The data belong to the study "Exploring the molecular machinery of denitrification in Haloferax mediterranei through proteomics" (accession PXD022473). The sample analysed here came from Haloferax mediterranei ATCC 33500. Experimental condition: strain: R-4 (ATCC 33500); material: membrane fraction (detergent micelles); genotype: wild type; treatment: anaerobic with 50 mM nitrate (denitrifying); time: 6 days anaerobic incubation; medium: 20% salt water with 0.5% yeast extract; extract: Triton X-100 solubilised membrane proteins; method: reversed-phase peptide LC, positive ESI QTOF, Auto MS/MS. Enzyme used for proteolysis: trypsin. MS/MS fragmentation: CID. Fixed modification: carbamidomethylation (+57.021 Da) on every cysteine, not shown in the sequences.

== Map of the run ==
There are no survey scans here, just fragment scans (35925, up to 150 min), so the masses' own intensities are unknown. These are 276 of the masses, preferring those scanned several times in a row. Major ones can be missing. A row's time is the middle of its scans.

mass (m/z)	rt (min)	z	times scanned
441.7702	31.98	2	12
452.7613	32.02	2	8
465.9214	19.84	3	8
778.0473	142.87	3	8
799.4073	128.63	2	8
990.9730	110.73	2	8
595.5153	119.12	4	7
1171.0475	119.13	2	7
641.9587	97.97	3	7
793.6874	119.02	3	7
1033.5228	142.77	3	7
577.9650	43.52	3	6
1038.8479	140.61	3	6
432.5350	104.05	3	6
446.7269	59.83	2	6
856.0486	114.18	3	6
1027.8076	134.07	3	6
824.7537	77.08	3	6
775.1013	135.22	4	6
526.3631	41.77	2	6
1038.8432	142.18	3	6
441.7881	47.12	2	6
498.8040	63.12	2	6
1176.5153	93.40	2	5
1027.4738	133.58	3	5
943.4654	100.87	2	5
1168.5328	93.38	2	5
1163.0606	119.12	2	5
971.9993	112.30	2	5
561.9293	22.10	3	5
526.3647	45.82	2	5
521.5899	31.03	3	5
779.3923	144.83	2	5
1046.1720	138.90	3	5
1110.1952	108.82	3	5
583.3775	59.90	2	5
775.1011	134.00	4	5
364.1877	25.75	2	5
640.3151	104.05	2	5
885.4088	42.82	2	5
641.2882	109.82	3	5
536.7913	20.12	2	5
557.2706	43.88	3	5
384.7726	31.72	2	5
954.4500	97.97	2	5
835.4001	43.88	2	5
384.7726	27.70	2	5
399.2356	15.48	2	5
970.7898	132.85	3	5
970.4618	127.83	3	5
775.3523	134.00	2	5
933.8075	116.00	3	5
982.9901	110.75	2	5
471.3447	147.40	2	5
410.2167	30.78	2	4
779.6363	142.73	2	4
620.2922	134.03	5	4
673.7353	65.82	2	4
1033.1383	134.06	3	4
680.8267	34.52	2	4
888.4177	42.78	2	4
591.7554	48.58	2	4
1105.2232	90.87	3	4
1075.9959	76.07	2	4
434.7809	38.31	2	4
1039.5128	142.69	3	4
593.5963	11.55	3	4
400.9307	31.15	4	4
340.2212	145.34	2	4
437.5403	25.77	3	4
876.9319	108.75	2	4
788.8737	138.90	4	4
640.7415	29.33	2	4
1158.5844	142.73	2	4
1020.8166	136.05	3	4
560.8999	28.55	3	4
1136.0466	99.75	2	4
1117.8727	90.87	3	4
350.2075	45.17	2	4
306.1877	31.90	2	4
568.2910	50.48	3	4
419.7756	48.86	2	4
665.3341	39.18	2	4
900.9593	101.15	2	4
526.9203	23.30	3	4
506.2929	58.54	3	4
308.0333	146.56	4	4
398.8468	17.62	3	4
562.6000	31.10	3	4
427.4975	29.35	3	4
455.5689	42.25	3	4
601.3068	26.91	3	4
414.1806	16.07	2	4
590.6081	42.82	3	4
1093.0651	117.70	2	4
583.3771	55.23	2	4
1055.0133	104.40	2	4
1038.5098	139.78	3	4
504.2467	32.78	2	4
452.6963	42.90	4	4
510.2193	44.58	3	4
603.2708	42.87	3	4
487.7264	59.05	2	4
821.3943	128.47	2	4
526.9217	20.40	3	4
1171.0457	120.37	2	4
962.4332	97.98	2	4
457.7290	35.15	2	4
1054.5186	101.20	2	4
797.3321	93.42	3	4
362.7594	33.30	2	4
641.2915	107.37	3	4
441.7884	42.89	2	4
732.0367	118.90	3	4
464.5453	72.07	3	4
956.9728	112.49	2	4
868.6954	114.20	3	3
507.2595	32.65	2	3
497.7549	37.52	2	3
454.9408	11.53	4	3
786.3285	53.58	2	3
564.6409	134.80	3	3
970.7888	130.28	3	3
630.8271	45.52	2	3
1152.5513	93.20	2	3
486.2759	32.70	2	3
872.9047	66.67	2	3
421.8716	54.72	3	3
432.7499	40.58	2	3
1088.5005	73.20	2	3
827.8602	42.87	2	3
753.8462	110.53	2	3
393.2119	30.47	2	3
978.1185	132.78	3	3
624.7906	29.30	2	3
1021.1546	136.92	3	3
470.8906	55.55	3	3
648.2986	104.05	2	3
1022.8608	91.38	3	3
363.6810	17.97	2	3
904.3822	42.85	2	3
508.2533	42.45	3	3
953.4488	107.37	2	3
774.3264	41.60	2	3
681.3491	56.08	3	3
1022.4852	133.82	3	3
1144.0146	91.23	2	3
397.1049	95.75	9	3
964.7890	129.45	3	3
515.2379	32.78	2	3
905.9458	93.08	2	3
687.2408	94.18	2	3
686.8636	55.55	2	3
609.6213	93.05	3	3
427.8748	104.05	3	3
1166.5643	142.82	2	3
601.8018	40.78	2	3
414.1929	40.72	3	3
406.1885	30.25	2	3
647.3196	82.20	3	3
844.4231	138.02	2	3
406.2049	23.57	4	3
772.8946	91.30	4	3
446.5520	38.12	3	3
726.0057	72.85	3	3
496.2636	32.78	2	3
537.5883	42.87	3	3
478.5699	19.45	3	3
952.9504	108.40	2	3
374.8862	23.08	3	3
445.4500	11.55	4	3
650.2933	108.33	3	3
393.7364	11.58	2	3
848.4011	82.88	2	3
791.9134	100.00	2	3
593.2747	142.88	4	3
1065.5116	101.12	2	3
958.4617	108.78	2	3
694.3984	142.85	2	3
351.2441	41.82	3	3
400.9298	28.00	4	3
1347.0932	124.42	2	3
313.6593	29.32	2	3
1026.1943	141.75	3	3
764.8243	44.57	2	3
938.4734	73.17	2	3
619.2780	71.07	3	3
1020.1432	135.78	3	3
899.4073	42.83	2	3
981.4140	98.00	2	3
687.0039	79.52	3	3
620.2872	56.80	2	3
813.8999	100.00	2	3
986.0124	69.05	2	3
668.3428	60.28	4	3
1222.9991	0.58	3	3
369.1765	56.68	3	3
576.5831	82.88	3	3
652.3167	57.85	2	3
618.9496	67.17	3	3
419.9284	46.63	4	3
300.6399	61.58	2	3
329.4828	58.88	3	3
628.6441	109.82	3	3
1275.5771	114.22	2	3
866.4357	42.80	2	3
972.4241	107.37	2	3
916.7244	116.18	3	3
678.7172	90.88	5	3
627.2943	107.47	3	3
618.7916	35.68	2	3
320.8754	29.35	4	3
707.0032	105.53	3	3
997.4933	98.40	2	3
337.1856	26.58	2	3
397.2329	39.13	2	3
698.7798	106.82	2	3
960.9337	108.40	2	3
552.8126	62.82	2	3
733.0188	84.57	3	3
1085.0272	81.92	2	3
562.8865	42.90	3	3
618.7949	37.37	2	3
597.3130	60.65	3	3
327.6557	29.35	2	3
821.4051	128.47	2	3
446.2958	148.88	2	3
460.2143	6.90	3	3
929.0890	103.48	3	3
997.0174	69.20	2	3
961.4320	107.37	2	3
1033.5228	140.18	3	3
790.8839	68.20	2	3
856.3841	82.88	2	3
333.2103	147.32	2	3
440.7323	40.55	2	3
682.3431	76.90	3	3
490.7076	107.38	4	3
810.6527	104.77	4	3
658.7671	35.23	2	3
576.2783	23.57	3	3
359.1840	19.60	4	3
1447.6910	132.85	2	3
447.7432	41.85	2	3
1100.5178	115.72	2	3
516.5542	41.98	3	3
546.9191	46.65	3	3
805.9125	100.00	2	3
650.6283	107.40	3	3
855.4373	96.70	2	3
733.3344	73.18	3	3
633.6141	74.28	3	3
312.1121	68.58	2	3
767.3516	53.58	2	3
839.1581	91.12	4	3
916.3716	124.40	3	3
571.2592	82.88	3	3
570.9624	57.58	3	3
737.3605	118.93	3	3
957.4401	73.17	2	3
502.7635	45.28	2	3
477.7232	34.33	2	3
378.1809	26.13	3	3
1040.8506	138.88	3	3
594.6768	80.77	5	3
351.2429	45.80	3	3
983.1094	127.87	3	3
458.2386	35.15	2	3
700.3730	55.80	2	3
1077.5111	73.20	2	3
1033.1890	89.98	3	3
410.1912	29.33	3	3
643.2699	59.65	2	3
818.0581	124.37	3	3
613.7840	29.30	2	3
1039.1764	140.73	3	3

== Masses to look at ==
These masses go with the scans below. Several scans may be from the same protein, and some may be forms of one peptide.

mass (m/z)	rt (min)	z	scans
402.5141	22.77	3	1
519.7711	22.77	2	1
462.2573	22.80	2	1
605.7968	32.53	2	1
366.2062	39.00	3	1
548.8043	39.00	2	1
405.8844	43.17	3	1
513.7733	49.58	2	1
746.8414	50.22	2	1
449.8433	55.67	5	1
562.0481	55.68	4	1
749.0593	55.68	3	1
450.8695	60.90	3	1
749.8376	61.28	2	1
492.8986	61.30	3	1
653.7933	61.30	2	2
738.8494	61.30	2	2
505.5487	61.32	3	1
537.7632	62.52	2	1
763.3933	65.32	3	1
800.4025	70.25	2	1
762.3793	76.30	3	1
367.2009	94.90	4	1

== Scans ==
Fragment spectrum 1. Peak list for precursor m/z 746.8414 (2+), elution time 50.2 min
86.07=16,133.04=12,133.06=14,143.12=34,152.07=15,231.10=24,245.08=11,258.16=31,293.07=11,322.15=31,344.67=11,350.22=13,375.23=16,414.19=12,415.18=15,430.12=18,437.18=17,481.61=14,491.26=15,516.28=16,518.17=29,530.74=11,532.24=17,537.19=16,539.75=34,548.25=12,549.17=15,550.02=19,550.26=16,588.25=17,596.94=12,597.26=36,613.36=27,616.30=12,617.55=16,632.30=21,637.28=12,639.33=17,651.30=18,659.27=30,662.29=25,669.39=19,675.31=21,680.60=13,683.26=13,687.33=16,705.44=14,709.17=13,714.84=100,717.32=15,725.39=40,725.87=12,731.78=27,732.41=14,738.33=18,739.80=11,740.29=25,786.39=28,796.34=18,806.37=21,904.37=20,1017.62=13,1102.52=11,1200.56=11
Candidate: GIEDEYVHLDM[Oxidation]R (99%)
Matched peaks: 143.12 a2, 258.16 y2-64, 322.15 y2, 350.22 internal-VHL, 415.18 b4, 437.18 y3, 530.74 y8-18^2, 539.75 y8^2, 550.26 y4, 588.25 y9-18^2, 597.26 y9^2, 687.33 y5, 714.84 prec-64^2, 738.33 prec-17^2, 786.39 y6, 806.37 b7

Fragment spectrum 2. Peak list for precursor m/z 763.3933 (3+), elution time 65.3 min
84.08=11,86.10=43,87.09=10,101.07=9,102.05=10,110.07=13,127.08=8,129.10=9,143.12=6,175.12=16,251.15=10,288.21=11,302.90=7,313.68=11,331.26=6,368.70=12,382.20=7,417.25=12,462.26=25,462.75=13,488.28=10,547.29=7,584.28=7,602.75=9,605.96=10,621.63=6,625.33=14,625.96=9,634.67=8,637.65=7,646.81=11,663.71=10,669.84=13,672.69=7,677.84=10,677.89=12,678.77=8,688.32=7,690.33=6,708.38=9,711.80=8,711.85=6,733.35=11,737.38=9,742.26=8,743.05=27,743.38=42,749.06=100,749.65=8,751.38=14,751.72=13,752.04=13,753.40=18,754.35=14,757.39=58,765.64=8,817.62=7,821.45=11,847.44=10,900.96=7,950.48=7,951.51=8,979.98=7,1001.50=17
Candidate: ETINHLLEK[Carbamyl]EDGIQHAEIR (85%)
Matched peaks: 86.10 imm L/I, 102.05 a1, 110.07 imm H, 175.12 y1, 288.21 y2, 417.25 y3, 462.26 y8^2, 488.28 y4, 625.33 y5, 669.84 y11^2, 708.38 b6, 711.85 b12^2, 753.40 y6, 757.39 prec-18^3, 821.45 b7, 847.44 y14^2, 900.96 b15^2, 950.48 b8

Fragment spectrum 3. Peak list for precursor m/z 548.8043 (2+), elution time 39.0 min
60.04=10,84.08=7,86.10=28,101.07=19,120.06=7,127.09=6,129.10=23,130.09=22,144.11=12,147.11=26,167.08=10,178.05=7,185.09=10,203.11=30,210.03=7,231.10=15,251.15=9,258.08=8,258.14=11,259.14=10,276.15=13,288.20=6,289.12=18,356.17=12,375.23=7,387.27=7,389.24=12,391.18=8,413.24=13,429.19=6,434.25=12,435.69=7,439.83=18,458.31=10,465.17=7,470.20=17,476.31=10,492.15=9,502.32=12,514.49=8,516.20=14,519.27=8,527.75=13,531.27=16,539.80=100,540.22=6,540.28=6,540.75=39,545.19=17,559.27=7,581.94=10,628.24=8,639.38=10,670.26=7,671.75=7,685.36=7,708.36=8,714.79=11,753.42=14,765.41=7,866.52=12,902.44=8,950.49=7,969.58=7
Candidate: ETINHLLEK (99%)
Matched peaks: 86.10 imm L/I, 129.10 y1-18, 130.09 y1-17, 147.11 y1, 203.11 a2, 231.10 b2, 258.14 y2-18, 276.15 y2, 389.24 y3, 502.32 y4, 539.80 prec-18^2, 540.28 prec-17^2, 639.38 y5, 708.36 b6, 753.42 y6, 866.52 y7, 950.49 b8

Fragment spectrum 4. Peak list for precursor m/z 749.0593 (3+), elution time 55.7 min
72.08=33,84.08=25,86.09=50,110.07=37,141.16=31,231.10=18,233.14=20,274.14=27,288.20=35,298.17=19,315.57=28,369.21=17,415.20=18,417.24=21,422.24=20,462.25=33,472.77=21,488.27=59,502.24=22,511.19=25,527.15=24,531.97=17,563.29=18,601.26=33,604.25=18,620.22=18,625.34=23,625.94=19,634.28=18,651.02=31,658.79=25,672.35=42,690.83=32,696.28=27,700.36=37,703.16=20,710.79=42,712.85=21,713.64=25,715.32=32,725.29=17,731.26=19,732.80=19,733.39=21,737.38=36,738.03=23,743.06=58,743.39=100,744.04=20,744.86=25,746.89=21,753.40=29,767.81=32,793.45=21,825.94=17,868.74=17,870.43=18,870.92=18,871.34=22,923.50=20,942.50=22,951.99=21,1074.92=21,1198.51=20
Compared with scan 2, this peptide measures about 43.00 Da lighter. Recurring here: that scan's y3, y4, y5, y6 and y8^2. Shifted by that mass, divided by the ion's charge: scan 2's y14^2 to 825.94.
Candidate: ETINHLLEKEDGIQHAEIR (90%)
Matched peaks: 84.08 imm K-17, 86.09 imm L/I, 110.07 imm H, 231.10 b2, 288.20 y2, 417.24 y3, 462.25 y8^2, 488.27 y4, 625.34 y5, 672.35 y17^3, 712.85 y12^2, 743.06 prec-18^3, 743.39 prec-17^3, 746.89 b13^2, 753.40 y6, 825.94 y14^2, 870.43 b15-18^2, 870.92 b15-17^2, 923.50 y8, 942.50 y16-18^2

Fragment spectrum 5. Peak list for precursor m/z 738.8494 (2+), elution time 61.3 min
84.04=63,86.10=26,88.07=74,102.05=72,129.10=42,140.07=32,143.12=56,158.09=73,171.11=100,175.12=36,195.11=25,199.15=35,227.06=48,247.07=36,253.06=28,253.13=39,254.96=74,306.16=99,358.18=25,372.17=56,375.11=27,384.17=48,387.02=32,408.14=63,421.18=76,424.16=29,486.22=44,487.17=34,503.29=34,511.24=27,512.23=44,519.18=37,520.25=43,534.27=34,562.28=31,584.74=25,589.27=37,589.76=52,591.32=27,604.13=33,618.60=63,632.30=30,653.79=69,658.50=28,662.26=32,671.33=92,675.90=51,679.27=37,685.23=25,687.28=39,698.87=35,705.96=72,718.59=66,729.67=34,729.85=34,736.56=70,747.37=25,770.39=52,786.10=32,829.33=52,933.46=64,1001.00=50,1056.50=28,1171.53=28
Compared with scan 1, this peptide measures about 15.98 Da lighter. Moved by the same mass, divided by the ion's charge: scan 1's y2 to 306.16, y4 to 534.27, y5 to 671.33, y6 to 770.39, y9^2 to 589.27.
Candidate: GIEDEYVHLDMR (99%)
Matched peaks: 86.10 imm L/I, 143.12 a2, 171.11 b2, 175.12 y1, 306.16 y2, 421.18 y3, 534.27 y4, 589.27 y9^2, 653.79 y10^2, 671.33 y5, 729.85 prec-18^2, 770.39 y6, 933.46 y7, 1056.50 b9, 1171.53 b10

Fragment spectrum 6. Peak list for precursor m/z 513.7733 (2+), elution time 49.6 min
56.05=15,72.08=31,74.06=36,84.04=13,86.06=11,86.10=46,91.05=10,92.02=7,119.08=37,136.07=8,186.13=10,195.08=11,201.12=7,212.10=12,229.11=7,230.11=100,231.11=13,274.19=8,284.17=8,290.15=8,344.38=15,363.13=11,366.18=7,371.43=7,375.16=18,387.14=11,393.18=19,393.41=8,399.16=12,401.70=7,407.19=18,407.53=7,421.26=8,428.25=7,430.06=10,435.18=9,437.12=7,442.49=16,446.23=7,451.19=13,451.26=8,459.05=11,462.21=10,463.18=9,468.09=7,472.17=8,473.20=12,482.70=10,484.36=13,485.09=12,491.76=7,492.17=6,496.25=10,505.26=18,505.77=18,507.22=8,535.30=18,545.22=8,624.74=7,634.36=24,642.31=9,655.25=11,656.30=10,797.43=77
Candidate: TQYVNVFR (95%)
Matched peaks: 72.08 imm V, 74.06 a1, 84.04 imm Q-17, 212.10 b2-18, 230.11 b2, 375.16 b3-18, 393.18 b3, 421.26 y3, 505.26 prec-17^2, 535.30 y4, 634.36 y5, 797.43 y6

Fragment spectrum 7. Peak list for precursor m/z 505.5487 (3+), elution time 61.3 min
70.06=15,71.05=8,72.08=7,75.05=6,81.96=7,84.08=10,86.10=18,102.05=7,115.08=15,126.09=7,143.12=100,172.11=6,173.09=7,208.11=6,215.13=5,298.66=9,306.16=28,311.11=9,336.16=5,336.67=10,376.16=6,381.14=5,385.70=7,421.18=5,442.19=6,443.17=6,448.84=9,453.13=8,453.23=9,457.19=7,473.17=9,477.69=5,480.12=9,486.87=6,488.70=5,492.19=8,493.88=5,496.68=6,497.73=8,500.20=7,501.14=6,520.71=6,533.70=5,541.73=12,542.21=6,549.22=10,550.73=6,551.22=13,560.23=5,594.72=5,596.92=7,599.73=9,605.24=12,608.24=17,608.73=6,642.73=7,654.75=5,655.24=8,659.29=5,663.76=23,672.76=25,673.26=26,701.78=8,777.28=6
Compared with scan 5, this peptide measures about 37.94 Da heavier. Shared peaks include that scan's y2. Moved by the same mass, divided by the ion's charge: that scan's y9^2 to 608.24, y10^2 to 672.76.
Candidate: GIEDEYVHLDMR, carrying a calcium ion in place of two protons (+37.947 Da) at an undetermined site (90%)
Matched peaks: 72.08 imm V, 86.10 imm L/I, 143.12 a2, 306.16 y2, 336.16 y5^2, 385.70 y6^2, 541.73 y8-18^2, 542.21 y8-17^2, 550.73 y8^2, 599.73 y9-17^2, 605.24 b10^2, 608.24 y9^2, 663.76 y10-18^2, 672.76 y10^2, 673.26 y10^2+i

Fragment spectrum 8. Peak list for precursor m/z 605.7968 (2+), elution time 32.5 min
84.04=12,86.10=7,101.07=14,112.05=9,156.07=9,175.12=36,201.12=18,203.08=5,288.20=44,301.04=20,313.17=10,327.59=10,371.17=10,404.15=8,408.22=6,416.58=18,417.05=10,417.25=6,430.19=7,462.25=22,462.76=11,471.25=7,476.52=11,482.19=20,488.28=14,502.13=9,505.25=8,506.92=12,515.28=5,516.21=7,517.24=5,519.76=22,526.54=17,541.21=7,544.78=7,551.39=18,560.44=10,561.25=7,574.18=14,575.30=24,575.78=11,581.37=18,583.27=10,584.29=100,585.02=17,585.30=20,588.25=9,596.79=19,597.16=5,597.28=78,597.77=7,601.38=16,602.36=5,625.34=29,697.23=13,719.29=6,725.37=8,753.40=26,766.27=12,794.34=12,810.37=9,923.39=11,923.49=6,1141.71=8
Against scan 2, this peptide measures about 1077.58 Da lighter. Shared peaks include that scan's y2, y3, y4, y5, y6 and y8^2.
Candidate: [Carbamyl]-EDGIQHAEIR (90%)
Matched peaks: 86.10 imm L/I, 101.07 imm Q, 288.20 y2, 313.17 y5^2, 417.25 y3, 462.25 y8^2, 471.25 y4-17, 488.28 y4, 519.76 y9^2, 596.79 prec-18^2, 597.28 prec-17^2, 625.34 y5, 753.40 y6, 794.34 b7, 923.39 b8

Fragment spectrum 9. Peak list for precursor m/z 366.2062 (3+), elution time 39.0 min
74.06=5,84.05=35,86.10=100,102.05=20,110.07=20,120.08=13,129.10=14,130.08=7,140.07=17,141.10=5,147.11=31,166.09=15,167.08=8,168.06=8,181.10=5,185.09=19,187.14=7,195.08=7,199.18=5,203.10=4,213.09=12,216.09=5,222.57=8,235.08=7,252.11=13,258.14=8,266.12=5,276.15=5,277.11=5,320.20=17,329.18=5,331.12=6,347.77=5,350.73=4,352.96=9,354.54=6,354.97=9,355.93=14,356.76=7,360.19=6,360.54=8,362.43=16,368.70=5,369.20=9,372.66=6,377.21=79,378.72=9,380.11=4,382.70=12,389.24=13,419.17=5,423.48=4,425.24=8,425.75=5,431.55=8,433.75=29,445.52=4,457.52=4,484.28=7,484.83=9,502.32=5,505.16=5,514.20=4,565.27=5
The same neutral mass as scan 3, in a different charge state and at about the same time. Recurring here: that scan's y1, y2, y3 and y4.
Candidate: ETINHLLEK (99%)
Matched peaks: 74.06 y1^2, 84.05 imm E-18, 86.10 imm L/I, 102.05 a1, 110.07 imm H, 129.10 y1-18, 130.08 y1-17, 147.11 y1, 203.10 a2, 213.09 b2-18, 252.11 internal-NH, 258.14 y2-18, 276.15 y2, 320.20 y5^2, 329.18 internal-TIN, 360.19 prec-18^3, 360.54 prec-17^3, 368.70 y6-17^2, 377.21 y6^2, 389.24 y3, 425.24 y7-17^2, 433.75 y7^2, 484.28 y8^2, 502.32 y4

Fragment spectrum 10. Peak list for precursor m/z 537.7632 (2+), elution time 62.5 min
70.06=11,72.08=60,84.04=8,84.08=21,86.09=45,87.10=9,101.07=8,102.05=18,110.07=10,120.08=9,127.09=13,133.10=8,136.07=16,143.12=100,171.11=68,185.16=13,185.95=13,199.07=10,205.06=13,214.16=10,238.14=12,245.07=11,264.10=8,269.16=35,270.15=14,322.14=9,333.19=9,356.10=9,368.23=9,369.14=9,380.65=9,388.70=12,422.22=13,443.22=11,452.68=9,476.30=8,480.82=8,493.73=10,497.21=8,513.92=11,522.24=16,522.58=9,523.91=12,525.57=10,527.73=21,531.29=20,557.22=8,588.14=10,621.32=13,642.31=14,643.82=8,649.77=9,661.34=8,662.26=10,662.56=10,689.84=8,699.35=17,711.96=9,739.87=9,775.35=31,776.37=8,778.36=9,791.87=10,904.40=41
Compared with scan 5, this peptide measures about 402.17 Da lighter. Shared peaks include scan 5's b2. Moved by the same mass: scan 5's y5 to 269.16 (y2 here), y7 to 531.29 (y4 here).
Candidate: GIEDEYVHL (98%)
Matched peaks: 72.08 imm V, 84.04 imm E-18, 86.09 imm L/I, 87.10 imm L/I+i, 102.05 imm E, 110.07 imm H, 136.07 imm Y, 143.12 a2, 171.11 b2, 269.16 y2, 368.23 y3, 531.29 y4, 775.35 y6, 904.40 y7

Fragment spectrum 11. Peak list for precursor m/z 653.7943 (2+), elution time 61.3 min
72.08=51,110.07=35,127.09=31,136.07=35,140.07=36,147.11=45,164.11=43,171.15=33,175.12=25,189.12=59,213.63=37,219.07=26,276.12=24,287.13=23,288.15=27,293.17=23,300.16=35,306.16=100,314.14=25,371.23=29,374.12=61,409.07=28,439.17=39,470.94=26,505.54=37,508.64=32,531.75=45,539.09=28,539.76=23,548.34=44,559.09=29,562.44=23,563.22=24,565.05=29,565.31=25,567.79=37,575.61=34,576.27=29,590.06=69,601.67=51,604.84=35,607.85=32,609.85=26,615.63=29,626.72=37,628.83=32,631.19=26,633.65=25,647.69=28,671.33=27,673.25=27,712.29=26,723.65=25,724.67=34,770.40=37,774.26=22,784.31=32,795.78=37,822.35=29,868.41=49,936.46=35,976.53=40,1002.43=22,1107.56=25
Compared with scan 5, this peptide measures about 170.11 Da lighter. Shared peaks include scan 5's y1, y2, y5 and y6.
Candidate: EDEYVHLDMR (98%)
Matched peaks: 72.08 imm V, 110.07 imm H, 136.07 imm Y, 175.12 y1, 306.16 y2, 374.12 b3, 531.75 y8^2, 671.33 y5, 770.40 y6

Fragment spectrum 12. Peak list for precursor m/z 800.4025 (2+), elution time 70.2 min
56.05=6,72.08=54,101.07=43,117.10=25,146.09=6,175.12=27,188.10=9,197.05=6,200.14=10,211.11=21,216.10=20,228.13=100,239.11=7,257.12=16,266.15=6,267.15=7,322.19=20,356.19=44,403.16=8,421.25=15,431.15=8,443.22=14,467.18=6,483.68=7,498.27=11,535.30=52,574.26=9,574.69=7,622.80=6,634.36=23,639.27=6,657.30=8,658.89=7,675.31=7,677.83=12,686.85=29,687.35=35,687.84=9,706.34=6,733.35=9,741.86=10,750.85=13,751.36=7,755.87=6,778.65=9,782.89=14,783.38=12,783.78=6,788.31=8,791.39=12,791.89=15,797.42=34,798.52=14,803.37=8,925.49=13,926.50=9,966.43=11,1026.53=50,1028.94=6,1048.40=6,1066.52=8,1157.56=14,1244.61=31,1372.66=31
Relative to scan 6, this peptide measures about 573.26 Da heavier. The peaks in common include that scan's y3, y4, y5 and y6. Moved by the same mass: that scan's b2 to 803.37 (b7 here), b3 to 966.43 (b8 here).
Candidate: VQQSMTQYVNVFR (99%)
Matched peaks: 72.08 imm V, 101.07 imm Q, 175.12 y1, 200.14 a2, 211.11 b2-17, 216.10 internal-QS, 228.13 b2, 257.12 internal-QQ, 322.19 y2, 356.19 b3, 421.25 y3, 443.22 b4, 535.30 y4, 574.26 b5, 622.80 y10^2, 634.36 y5, 657.30 b6-18, 675.31 b6, 677.83 y11-18^2, 686.85 y11^2, 687.35 y11^2+i, 741.86 y12-18^2, 791.39 prec-18^2, 791.89 prec-17^2, 797.42 y6, 803.37 b7, 925.49 y7, 966.43 b8, 1026.53 y8, 1157.56 y9, 1244.61 y10, 1372.66 y11

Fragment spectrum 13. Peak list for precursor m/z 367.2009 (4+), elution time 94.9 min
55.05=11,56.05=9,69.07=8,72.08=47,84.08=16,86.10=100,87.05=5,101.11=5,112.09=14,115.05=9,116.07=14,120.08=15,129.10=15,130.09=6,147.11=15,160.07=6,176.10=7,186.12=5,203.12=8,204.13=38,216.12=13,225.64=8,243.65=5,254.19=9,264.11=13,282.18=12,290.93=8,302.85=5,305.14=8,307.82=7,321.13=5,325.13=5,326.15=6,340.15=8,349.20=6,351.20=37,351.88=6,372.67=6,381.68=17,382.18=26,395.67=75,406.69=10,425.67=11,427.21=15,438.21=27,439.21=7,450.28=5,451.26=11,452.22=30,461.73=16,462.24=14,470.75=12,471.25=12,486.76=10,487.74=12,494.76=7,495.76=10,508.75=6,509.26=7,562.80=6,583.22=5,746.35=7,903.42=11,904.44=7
Candidate: LGGNALPELIVFGK, carrying a calcium ion in place of two protons (+37.947 Da) at an undetermined site (40%)
Matched peaks: 72.08 imm V, 86.10 imm L/I, 87.05 imm N, 101.11 imm K, 120.08 imm F, 129.10 y1-18, 130.09 y1-17, 176.10 y3^2, 204.13 y2, 225.64 y4^2, 282.18 y5^2, 351.20 y3, 450.28 y4, 461.73 y8-18^2, 462.24 y8-17^2, 470.75 y8^2, 471.25 y8^2+i, 562.80 y10^2, 903.42 b9

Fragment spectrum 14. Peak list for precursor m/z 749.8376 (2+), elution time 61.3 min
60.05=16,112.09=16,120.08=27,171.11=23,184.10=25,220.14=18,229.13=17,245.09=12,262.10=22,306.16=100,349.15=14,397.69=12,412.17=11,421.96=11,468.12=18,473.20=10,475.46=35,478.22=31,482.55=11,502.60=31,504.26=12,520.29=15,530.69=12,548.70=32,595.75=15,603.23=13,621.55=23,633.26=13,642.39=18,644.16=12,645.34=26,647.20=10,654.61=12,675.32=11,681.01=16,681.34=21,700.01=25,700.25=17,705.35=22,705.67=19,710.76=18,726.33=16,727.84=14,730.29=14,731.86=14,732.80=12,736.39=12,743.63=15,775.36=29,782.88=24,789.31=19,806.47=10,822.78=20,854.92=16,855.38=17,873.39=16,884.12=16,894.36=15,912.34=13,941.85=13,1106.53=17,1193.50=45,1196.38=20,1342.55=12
Candidate: unknown

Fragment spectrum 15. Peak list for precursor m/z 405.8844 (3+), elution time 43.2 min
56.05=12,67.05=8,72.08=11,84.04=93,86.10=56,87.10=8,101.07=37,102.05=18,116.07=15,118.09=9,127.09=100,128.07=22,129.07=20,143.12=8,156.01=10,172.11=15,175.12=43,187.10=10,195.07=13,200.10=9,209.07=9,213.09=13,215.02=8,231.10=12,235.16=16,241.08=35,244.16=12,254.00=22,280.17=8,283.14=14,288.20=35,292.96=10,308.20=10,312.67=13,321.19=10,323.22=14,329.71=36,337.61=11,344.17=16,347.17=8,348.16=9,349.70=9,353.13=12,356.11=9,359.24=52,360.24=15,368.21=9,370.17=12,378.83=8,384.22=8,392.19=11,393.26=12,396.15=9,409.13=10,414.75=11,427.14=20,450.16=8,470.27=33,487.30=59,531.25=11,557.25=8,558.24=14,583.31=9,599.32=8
Candidate: EEEGLK[Carbamyl]QALR (90%)
Matched peaks: 84.04 imm E-18, 86.10 imm L/I, 87.10 imm L/I+i, 101.07 imm Q, 102.05 a1, 175.12 y1, 241.08 b2-18, 244.16 y4^2, 288.20 y2, 321.19 y5-17^2, 329.71 y5^2, 359.24 y3, 414.75 y7^2, 427.14 b4-18, 470.27 y4-17, 487.30 y4, 558.24 b5

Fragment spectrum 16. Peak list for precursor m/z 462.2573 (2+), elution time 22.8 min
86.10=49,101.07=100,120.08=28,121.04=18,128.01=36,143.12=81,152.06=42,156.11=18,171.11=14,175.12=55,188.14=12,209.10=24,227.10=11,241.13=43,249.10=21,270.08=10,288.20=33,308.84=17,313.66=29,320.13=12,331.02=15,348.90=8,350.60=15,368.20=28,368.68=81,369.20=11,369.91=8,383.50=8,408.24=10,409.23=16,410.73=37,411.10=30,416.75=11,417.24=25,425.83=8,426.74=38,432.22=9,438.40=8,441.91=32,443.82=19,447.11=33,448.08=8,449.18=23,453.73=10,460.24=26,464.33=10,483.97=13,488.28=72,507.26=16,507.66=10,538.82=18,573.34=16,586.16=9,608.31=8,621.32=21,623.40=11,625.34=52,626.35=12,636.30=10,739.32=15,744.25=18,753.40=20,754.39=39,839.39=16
Against scan 4, this peptide measures about 1321.66 Da lighter. The peaks in common include scan 4's y2, y3, y4, y5 and y6.
Candidate: GIQHAEIR (99%)
Matched peaks: 86.10 imm L/I, 101.07 imm Q, 143.12 a2, 171.11 b2, 175.12 y1, 288.20 y2, 368.20 y6-18^2, 368.68 y6-17^2, 417.24 y3, 453.73 prec-17^2, 488.28 y4, 507.26 b5, 608.31 y5-17, 625.34 y5, 636.30 b6, 753.40 y6

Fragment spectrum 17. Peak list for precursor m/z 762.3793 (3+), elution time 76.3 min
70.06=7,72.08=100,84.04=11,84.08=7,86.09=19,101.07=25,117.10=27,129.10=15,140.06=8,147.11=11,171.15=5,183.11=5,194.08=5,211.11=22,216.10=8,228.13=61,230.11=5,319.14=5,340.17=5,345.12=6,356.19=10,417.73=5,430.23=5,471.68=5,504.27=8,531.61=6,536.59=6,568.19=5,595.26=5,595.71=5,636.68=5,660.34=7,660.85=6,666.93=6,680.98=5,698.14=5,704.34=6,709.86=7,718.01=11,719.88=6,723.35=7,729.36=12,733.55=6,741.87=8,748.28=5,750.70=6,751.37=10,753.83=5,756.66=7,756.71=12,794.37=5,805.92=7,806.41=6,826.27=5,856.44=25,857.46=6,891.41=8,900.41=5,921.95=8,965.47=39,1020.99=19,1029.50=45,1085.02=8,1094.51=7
Compared with scan 12, this peptide measures about 685.33 Da heavier. Shared peaks include that scan's b2 and b3. Moved by the same mass, divided by the ion's charge: that scan's y10^2 to 965.47 (y16^2 here), y11^2 to 1029.50 (y17^2 here).
Candidate: VQQSMTQYVNVFREEEGLK (99%)
Matched peaks: 72.08 imm V, 84.08 imm K-17, 86.09 imm L/I, 101.07 imm Q, 129.10 y1-18, 147.11 y1, 211.11 b2-17, 216.10 internal-QS, 228.13 b2, 230.11 internal-TQ, 356.19 b3, 504.27 y8^2, 660.34 y11^2, 704.34 y6, 729.36 y18^3, 741.87 y12^2, 756.71 prec-17^3, 805.92 y13^2, 856.44 y14^2, 921.95 y15^2, 965.47 y16^2, 1020.99 y17-17^2, 1029.50 y17^2, 1085.02 y18-17^2

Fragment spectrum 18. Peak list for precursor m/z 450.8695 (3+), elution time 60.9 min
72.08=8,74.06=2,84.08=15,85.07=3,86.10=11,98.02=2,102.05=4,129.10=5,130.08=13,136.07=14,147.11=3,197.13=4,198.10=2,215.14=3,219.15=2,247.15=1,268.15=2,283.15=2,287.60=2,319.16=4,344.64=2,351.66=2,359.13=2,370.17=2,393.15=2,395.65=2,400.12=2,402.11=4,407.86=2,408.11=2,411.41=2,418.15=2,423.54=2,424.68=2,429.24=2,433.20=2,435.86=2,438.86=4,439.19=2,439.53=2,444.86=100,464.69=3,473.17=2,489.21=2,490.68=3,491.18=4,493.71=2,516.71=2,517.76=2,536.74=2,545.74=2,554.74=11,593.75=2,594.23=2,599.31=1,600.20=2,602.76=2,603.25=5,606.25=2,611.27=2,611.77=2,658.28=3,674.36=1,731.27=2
Candidate: ELYQDVFVGDK, carrying a calcium ion in place of two protons (+37.947 Da) at an undetermined site (75%)
Matched peaks: 72.08 imm V, 74.06 y1^2, 84.08 imm K-17, 86.10 imm L/I, 102.05 a1, 130.08 y1-17, 136.07 imm Y, 147.11 y1, 215.14 a2, 283.15 y5^2, 319.16 y3, 400.12 internal-D[Cation:Ca]VF, 407.86 y10^3, 444.86 prec-18^3, 464.69 y8-17^2, 545.74 y9-18^2, 554.74 y9^2, 602.76 y10-17^2, 611.27 y10^2

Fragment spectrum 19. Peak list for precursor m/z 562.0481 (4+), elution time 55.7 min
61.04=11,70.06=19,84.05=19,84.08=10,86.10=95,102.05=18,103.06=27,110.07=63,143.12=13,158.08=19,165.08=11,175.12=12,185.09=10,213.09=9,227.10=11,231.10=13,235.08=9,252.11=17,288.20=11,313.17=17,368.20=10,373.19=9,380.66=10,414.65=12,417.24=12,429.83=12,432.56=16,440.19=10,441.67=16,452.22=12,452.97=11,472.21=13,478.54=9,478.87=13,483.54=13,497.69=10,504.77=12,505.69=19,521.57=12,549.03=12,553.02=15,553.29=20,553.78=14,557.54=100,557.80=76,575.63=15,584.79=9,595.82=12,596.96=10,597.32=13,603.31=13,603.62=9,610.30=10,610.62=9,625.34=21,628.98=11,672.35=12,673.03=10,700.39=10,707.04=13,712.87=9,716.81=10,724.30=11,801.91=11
Same neutral mass as scan 4, at another charge and at about the same time. The peaks in common include scan 4's b2, y2, y3, y5, y12^2 and y17^3.
Candidate: ETINHLLEKEDGIQHAEIR (90%)
Matched peaks: 84.08 imm K-17, 86.10 imm L/I, 102.05 a1, 110.07 imm H, 175.12 y1, 213.09 b2-18, 231.10 b2, 252.11 internal-NH, 288.20 y2, 313.17 y5^2, 368.20 y6-18^2, 417.24 y3, 432.56 y11^3, 557.54 prec-18^4, 557.80 prec-17^4, 595.82 b10-17^2, 610.30 b16^3, 625.34 y5, 672.35 y17^3, 712.87 y12^2, 801.91 b14-18^2

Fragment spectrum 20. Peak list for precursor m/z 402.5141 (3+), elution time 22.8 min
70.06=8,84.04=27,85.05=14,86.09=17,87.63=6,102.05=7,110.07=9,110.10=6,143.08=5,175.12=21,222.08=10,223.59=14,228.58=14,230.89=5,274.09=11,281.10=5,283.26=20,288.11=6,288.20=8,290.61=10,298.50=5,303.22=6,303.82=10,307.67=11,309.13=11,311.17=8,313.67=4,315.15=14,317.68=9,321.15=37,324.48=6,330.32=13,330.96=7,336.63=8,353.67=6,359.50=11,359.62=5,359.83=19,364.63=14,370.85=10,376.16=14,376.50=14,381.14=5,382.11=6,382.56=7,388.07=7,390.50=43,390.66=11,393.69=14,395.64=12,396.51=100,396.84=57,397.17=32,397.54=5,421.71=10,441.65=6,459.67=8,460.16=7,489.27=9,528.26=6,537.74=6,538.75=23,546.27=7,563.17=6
Candidate: no reliable match

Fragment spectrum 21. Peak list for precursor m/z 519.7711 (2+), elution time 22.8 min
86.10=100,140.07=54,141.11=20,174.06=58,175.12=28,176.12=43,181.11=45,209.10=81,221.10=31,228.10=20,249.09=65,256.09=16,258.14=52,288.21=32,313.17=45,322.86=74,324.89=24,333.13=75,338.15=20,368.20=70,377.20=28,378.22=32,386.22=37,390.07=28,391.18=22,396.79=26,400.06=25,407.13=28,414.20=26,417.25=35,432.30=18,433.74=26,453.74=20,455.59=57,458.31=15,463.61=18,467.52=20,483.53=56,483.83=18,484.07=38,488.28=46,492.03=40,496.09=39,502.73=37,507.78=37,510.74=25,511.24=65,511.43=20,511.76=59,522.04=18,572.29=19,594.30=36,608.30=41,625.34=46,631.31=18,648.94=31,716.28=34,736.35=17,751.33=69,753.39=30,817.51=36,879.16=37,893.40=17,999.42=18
Compared with scan 16, this peptide measures about 115.03 Da heavier. The peaks in common include that scan's y1, y2, y3, y4, y5 and y6. Moved by the same mass: that scan's b6 to 751.33 (b7 here).
Candidate: DGIQHAEIR (99%)
Matched peaks: 86.10 imm L/I, 175.12 y1, 258.14 a3, 288.21 y2, 368.20 y6-18^2, 377.20 y6^2, 414.20 b4, 417.25 y3, 433.74 y7^2, 453.74 y8-17^2, 488.28 y4, 625.34 y5, 751.33 b7, 753.39 y6

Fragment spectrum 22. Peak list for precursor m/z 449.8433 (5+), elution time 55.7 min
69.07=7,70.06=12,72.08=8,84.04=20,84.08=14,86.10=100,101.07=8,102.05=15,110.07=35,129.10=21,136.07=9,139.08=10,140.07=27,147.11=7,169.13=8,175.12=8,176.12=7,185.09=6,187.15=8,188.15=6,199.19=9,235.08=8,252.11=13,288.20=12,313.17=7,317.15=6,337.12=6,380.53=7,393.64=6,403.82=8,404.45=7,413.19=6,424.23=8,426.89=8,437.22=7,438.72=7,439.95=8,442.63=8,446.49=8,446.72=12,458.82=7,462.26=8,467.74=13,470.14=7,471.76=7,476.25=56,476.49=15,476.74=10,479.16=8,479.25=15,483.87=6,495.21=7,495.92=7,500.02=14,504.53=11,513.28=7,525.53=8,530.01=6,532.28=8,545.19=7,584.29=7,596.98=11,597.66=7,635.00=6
The same neutral mass as scan 19, at another charge and at about the same time. Shared peaks include that scan's y1, y2 and y5^2.
Candidate: ETINHLLEKEDGIQHAEIR (50%)
Matched peaks: 84.04 imm E-18, 84.08 imm K-17, 86.10 imm L/I, 101.07 imm Q, 102.05 a1, 110.07 imm H, 175.12 y1, 288.20 y2, 313.17 y5^2, 462.26 y8^2, 513.28 y13^3, 584.29 y10^2

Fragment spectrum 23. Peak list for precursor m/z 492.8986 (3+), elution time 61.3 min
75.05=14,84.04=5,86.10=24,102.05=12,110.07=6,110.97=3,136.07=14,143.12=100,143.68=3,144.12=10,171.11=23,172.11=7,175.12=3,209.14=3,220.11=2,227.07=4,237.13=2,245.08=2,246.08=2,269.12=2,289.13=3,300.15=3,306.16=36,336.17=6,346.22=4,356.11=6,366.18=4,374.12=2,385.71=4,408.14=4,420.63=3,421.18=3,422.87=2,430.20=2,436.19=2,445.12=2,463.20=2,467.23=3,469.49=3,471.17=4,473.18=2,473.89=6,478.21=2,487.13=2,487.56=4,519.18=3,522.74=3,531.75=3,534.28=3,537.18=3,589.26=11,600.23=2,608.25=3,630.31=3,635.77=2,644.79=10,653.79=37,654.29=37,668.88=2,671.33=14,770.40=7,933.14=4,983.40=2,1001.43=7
The same neutral mass as scan 5, in a different charge state and at about the same time. The peaks in common include scan 5's y1, y2, y3, y4, y5, y6, y9^2 and y10^2.
Candidate: GIEDEYVHLDMR (99%)
Matched peaks: 86.10 imm L/I, 102.05 imm E, 110.07 imm H, 136.07 imm Y, 143.12 a2, 171.11 b2, 175.12 y1, 237.13 internal-VH, 245.08 internal-ED, 289.13 y2-17, 306.16 y2, 336.17 y5^2, 366.18 internal-HLD, 385.71 y6^2, 408.14 internal-DEY, 421.18 y3, 463.20 b8-18^2, 467.23 y7^2, 522.74 y8-18^2, 531.75 y8^2, 534.28 y4, 589.26 y9^2, 644.79 y10-18^2, 653.79 y10^2, 654.29 y5-17, 671.33 y5, 770.40 y6

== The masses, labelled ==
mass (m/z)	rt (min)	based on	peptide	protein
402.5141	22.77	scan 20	no label	-
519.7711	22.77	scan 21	DGIQHAEIR	sdhA
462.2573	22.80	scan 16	GIQHAEIR	sdhA
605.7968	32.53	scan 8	[Carbamyl]-EDGIQHAEIR	sdhA
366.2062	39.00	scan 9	ETINHLLEK	sdhA
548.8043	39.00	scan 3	ETINHLLEK	sdhA
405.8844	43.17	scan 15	EEEGLK[Carbamyl]QALR	sdhA
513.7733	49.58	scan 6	TQYVNVFR	sdhA
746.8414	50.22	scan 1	GIEDEYVHLDM[Oxidation]R	sdhA
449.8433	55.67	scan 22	ETINHLLEKEDGIQHAEIR (uncertain)	sdhA, if the peptide is right
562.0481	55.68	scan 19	ETINHLLEKEDGIQHAEIR	sdhA
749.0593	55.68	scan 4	ETINHLLEKEDGIQHAEIR	sdhA
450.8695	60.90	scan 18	ELYQDVFVGDK and a calcium ion in place of two protons (+37.947 Da), position not fixed by the fragments (uncertain)	sdhA, if the peptide is right
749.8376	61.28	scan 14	no label	-
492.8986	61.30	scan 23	GIEDEYVHLDMR	sdhA
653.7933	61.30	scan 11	EDEYVHLDMR	sdhA
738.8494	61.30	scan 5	GIEDEYVHLDMR	sdhA
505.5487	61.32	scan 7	GIEDEYVHLDMR with a calcium ion in place of two protons (+37.947 Da); the site is not settled	sdhA
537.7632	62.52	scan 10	GIEDEYVHL	sdhA
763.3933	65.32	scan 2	ETINHLLEK[Carbamyl]EDGIQHAEIR	sdhA
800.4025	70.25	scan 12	VQQSMTQYVNVFR	sdhA
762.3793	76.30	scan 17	VQQSMTQYVNVFREEEGLK	sdhA
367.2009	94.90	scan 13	LGGNALPELIVFGK + a calcium ion in place of two protons (+37.947 Da) (site open) (only a guess)	sdhA, if the peptide is right

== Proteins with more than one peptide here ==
- Scans 1, 2, 3, 4, 5, 6, 7, 8, 9, 10, 11, 12, 15, 16, 17, 19, 21 and 23: 12 peptides of succinate dehydrogenase (sdhA, I3R8D5). These scans cover residues 297-308, 468-486 and 489-511 of its 615 residues. Scans 13, 18 and 22 may belong here too.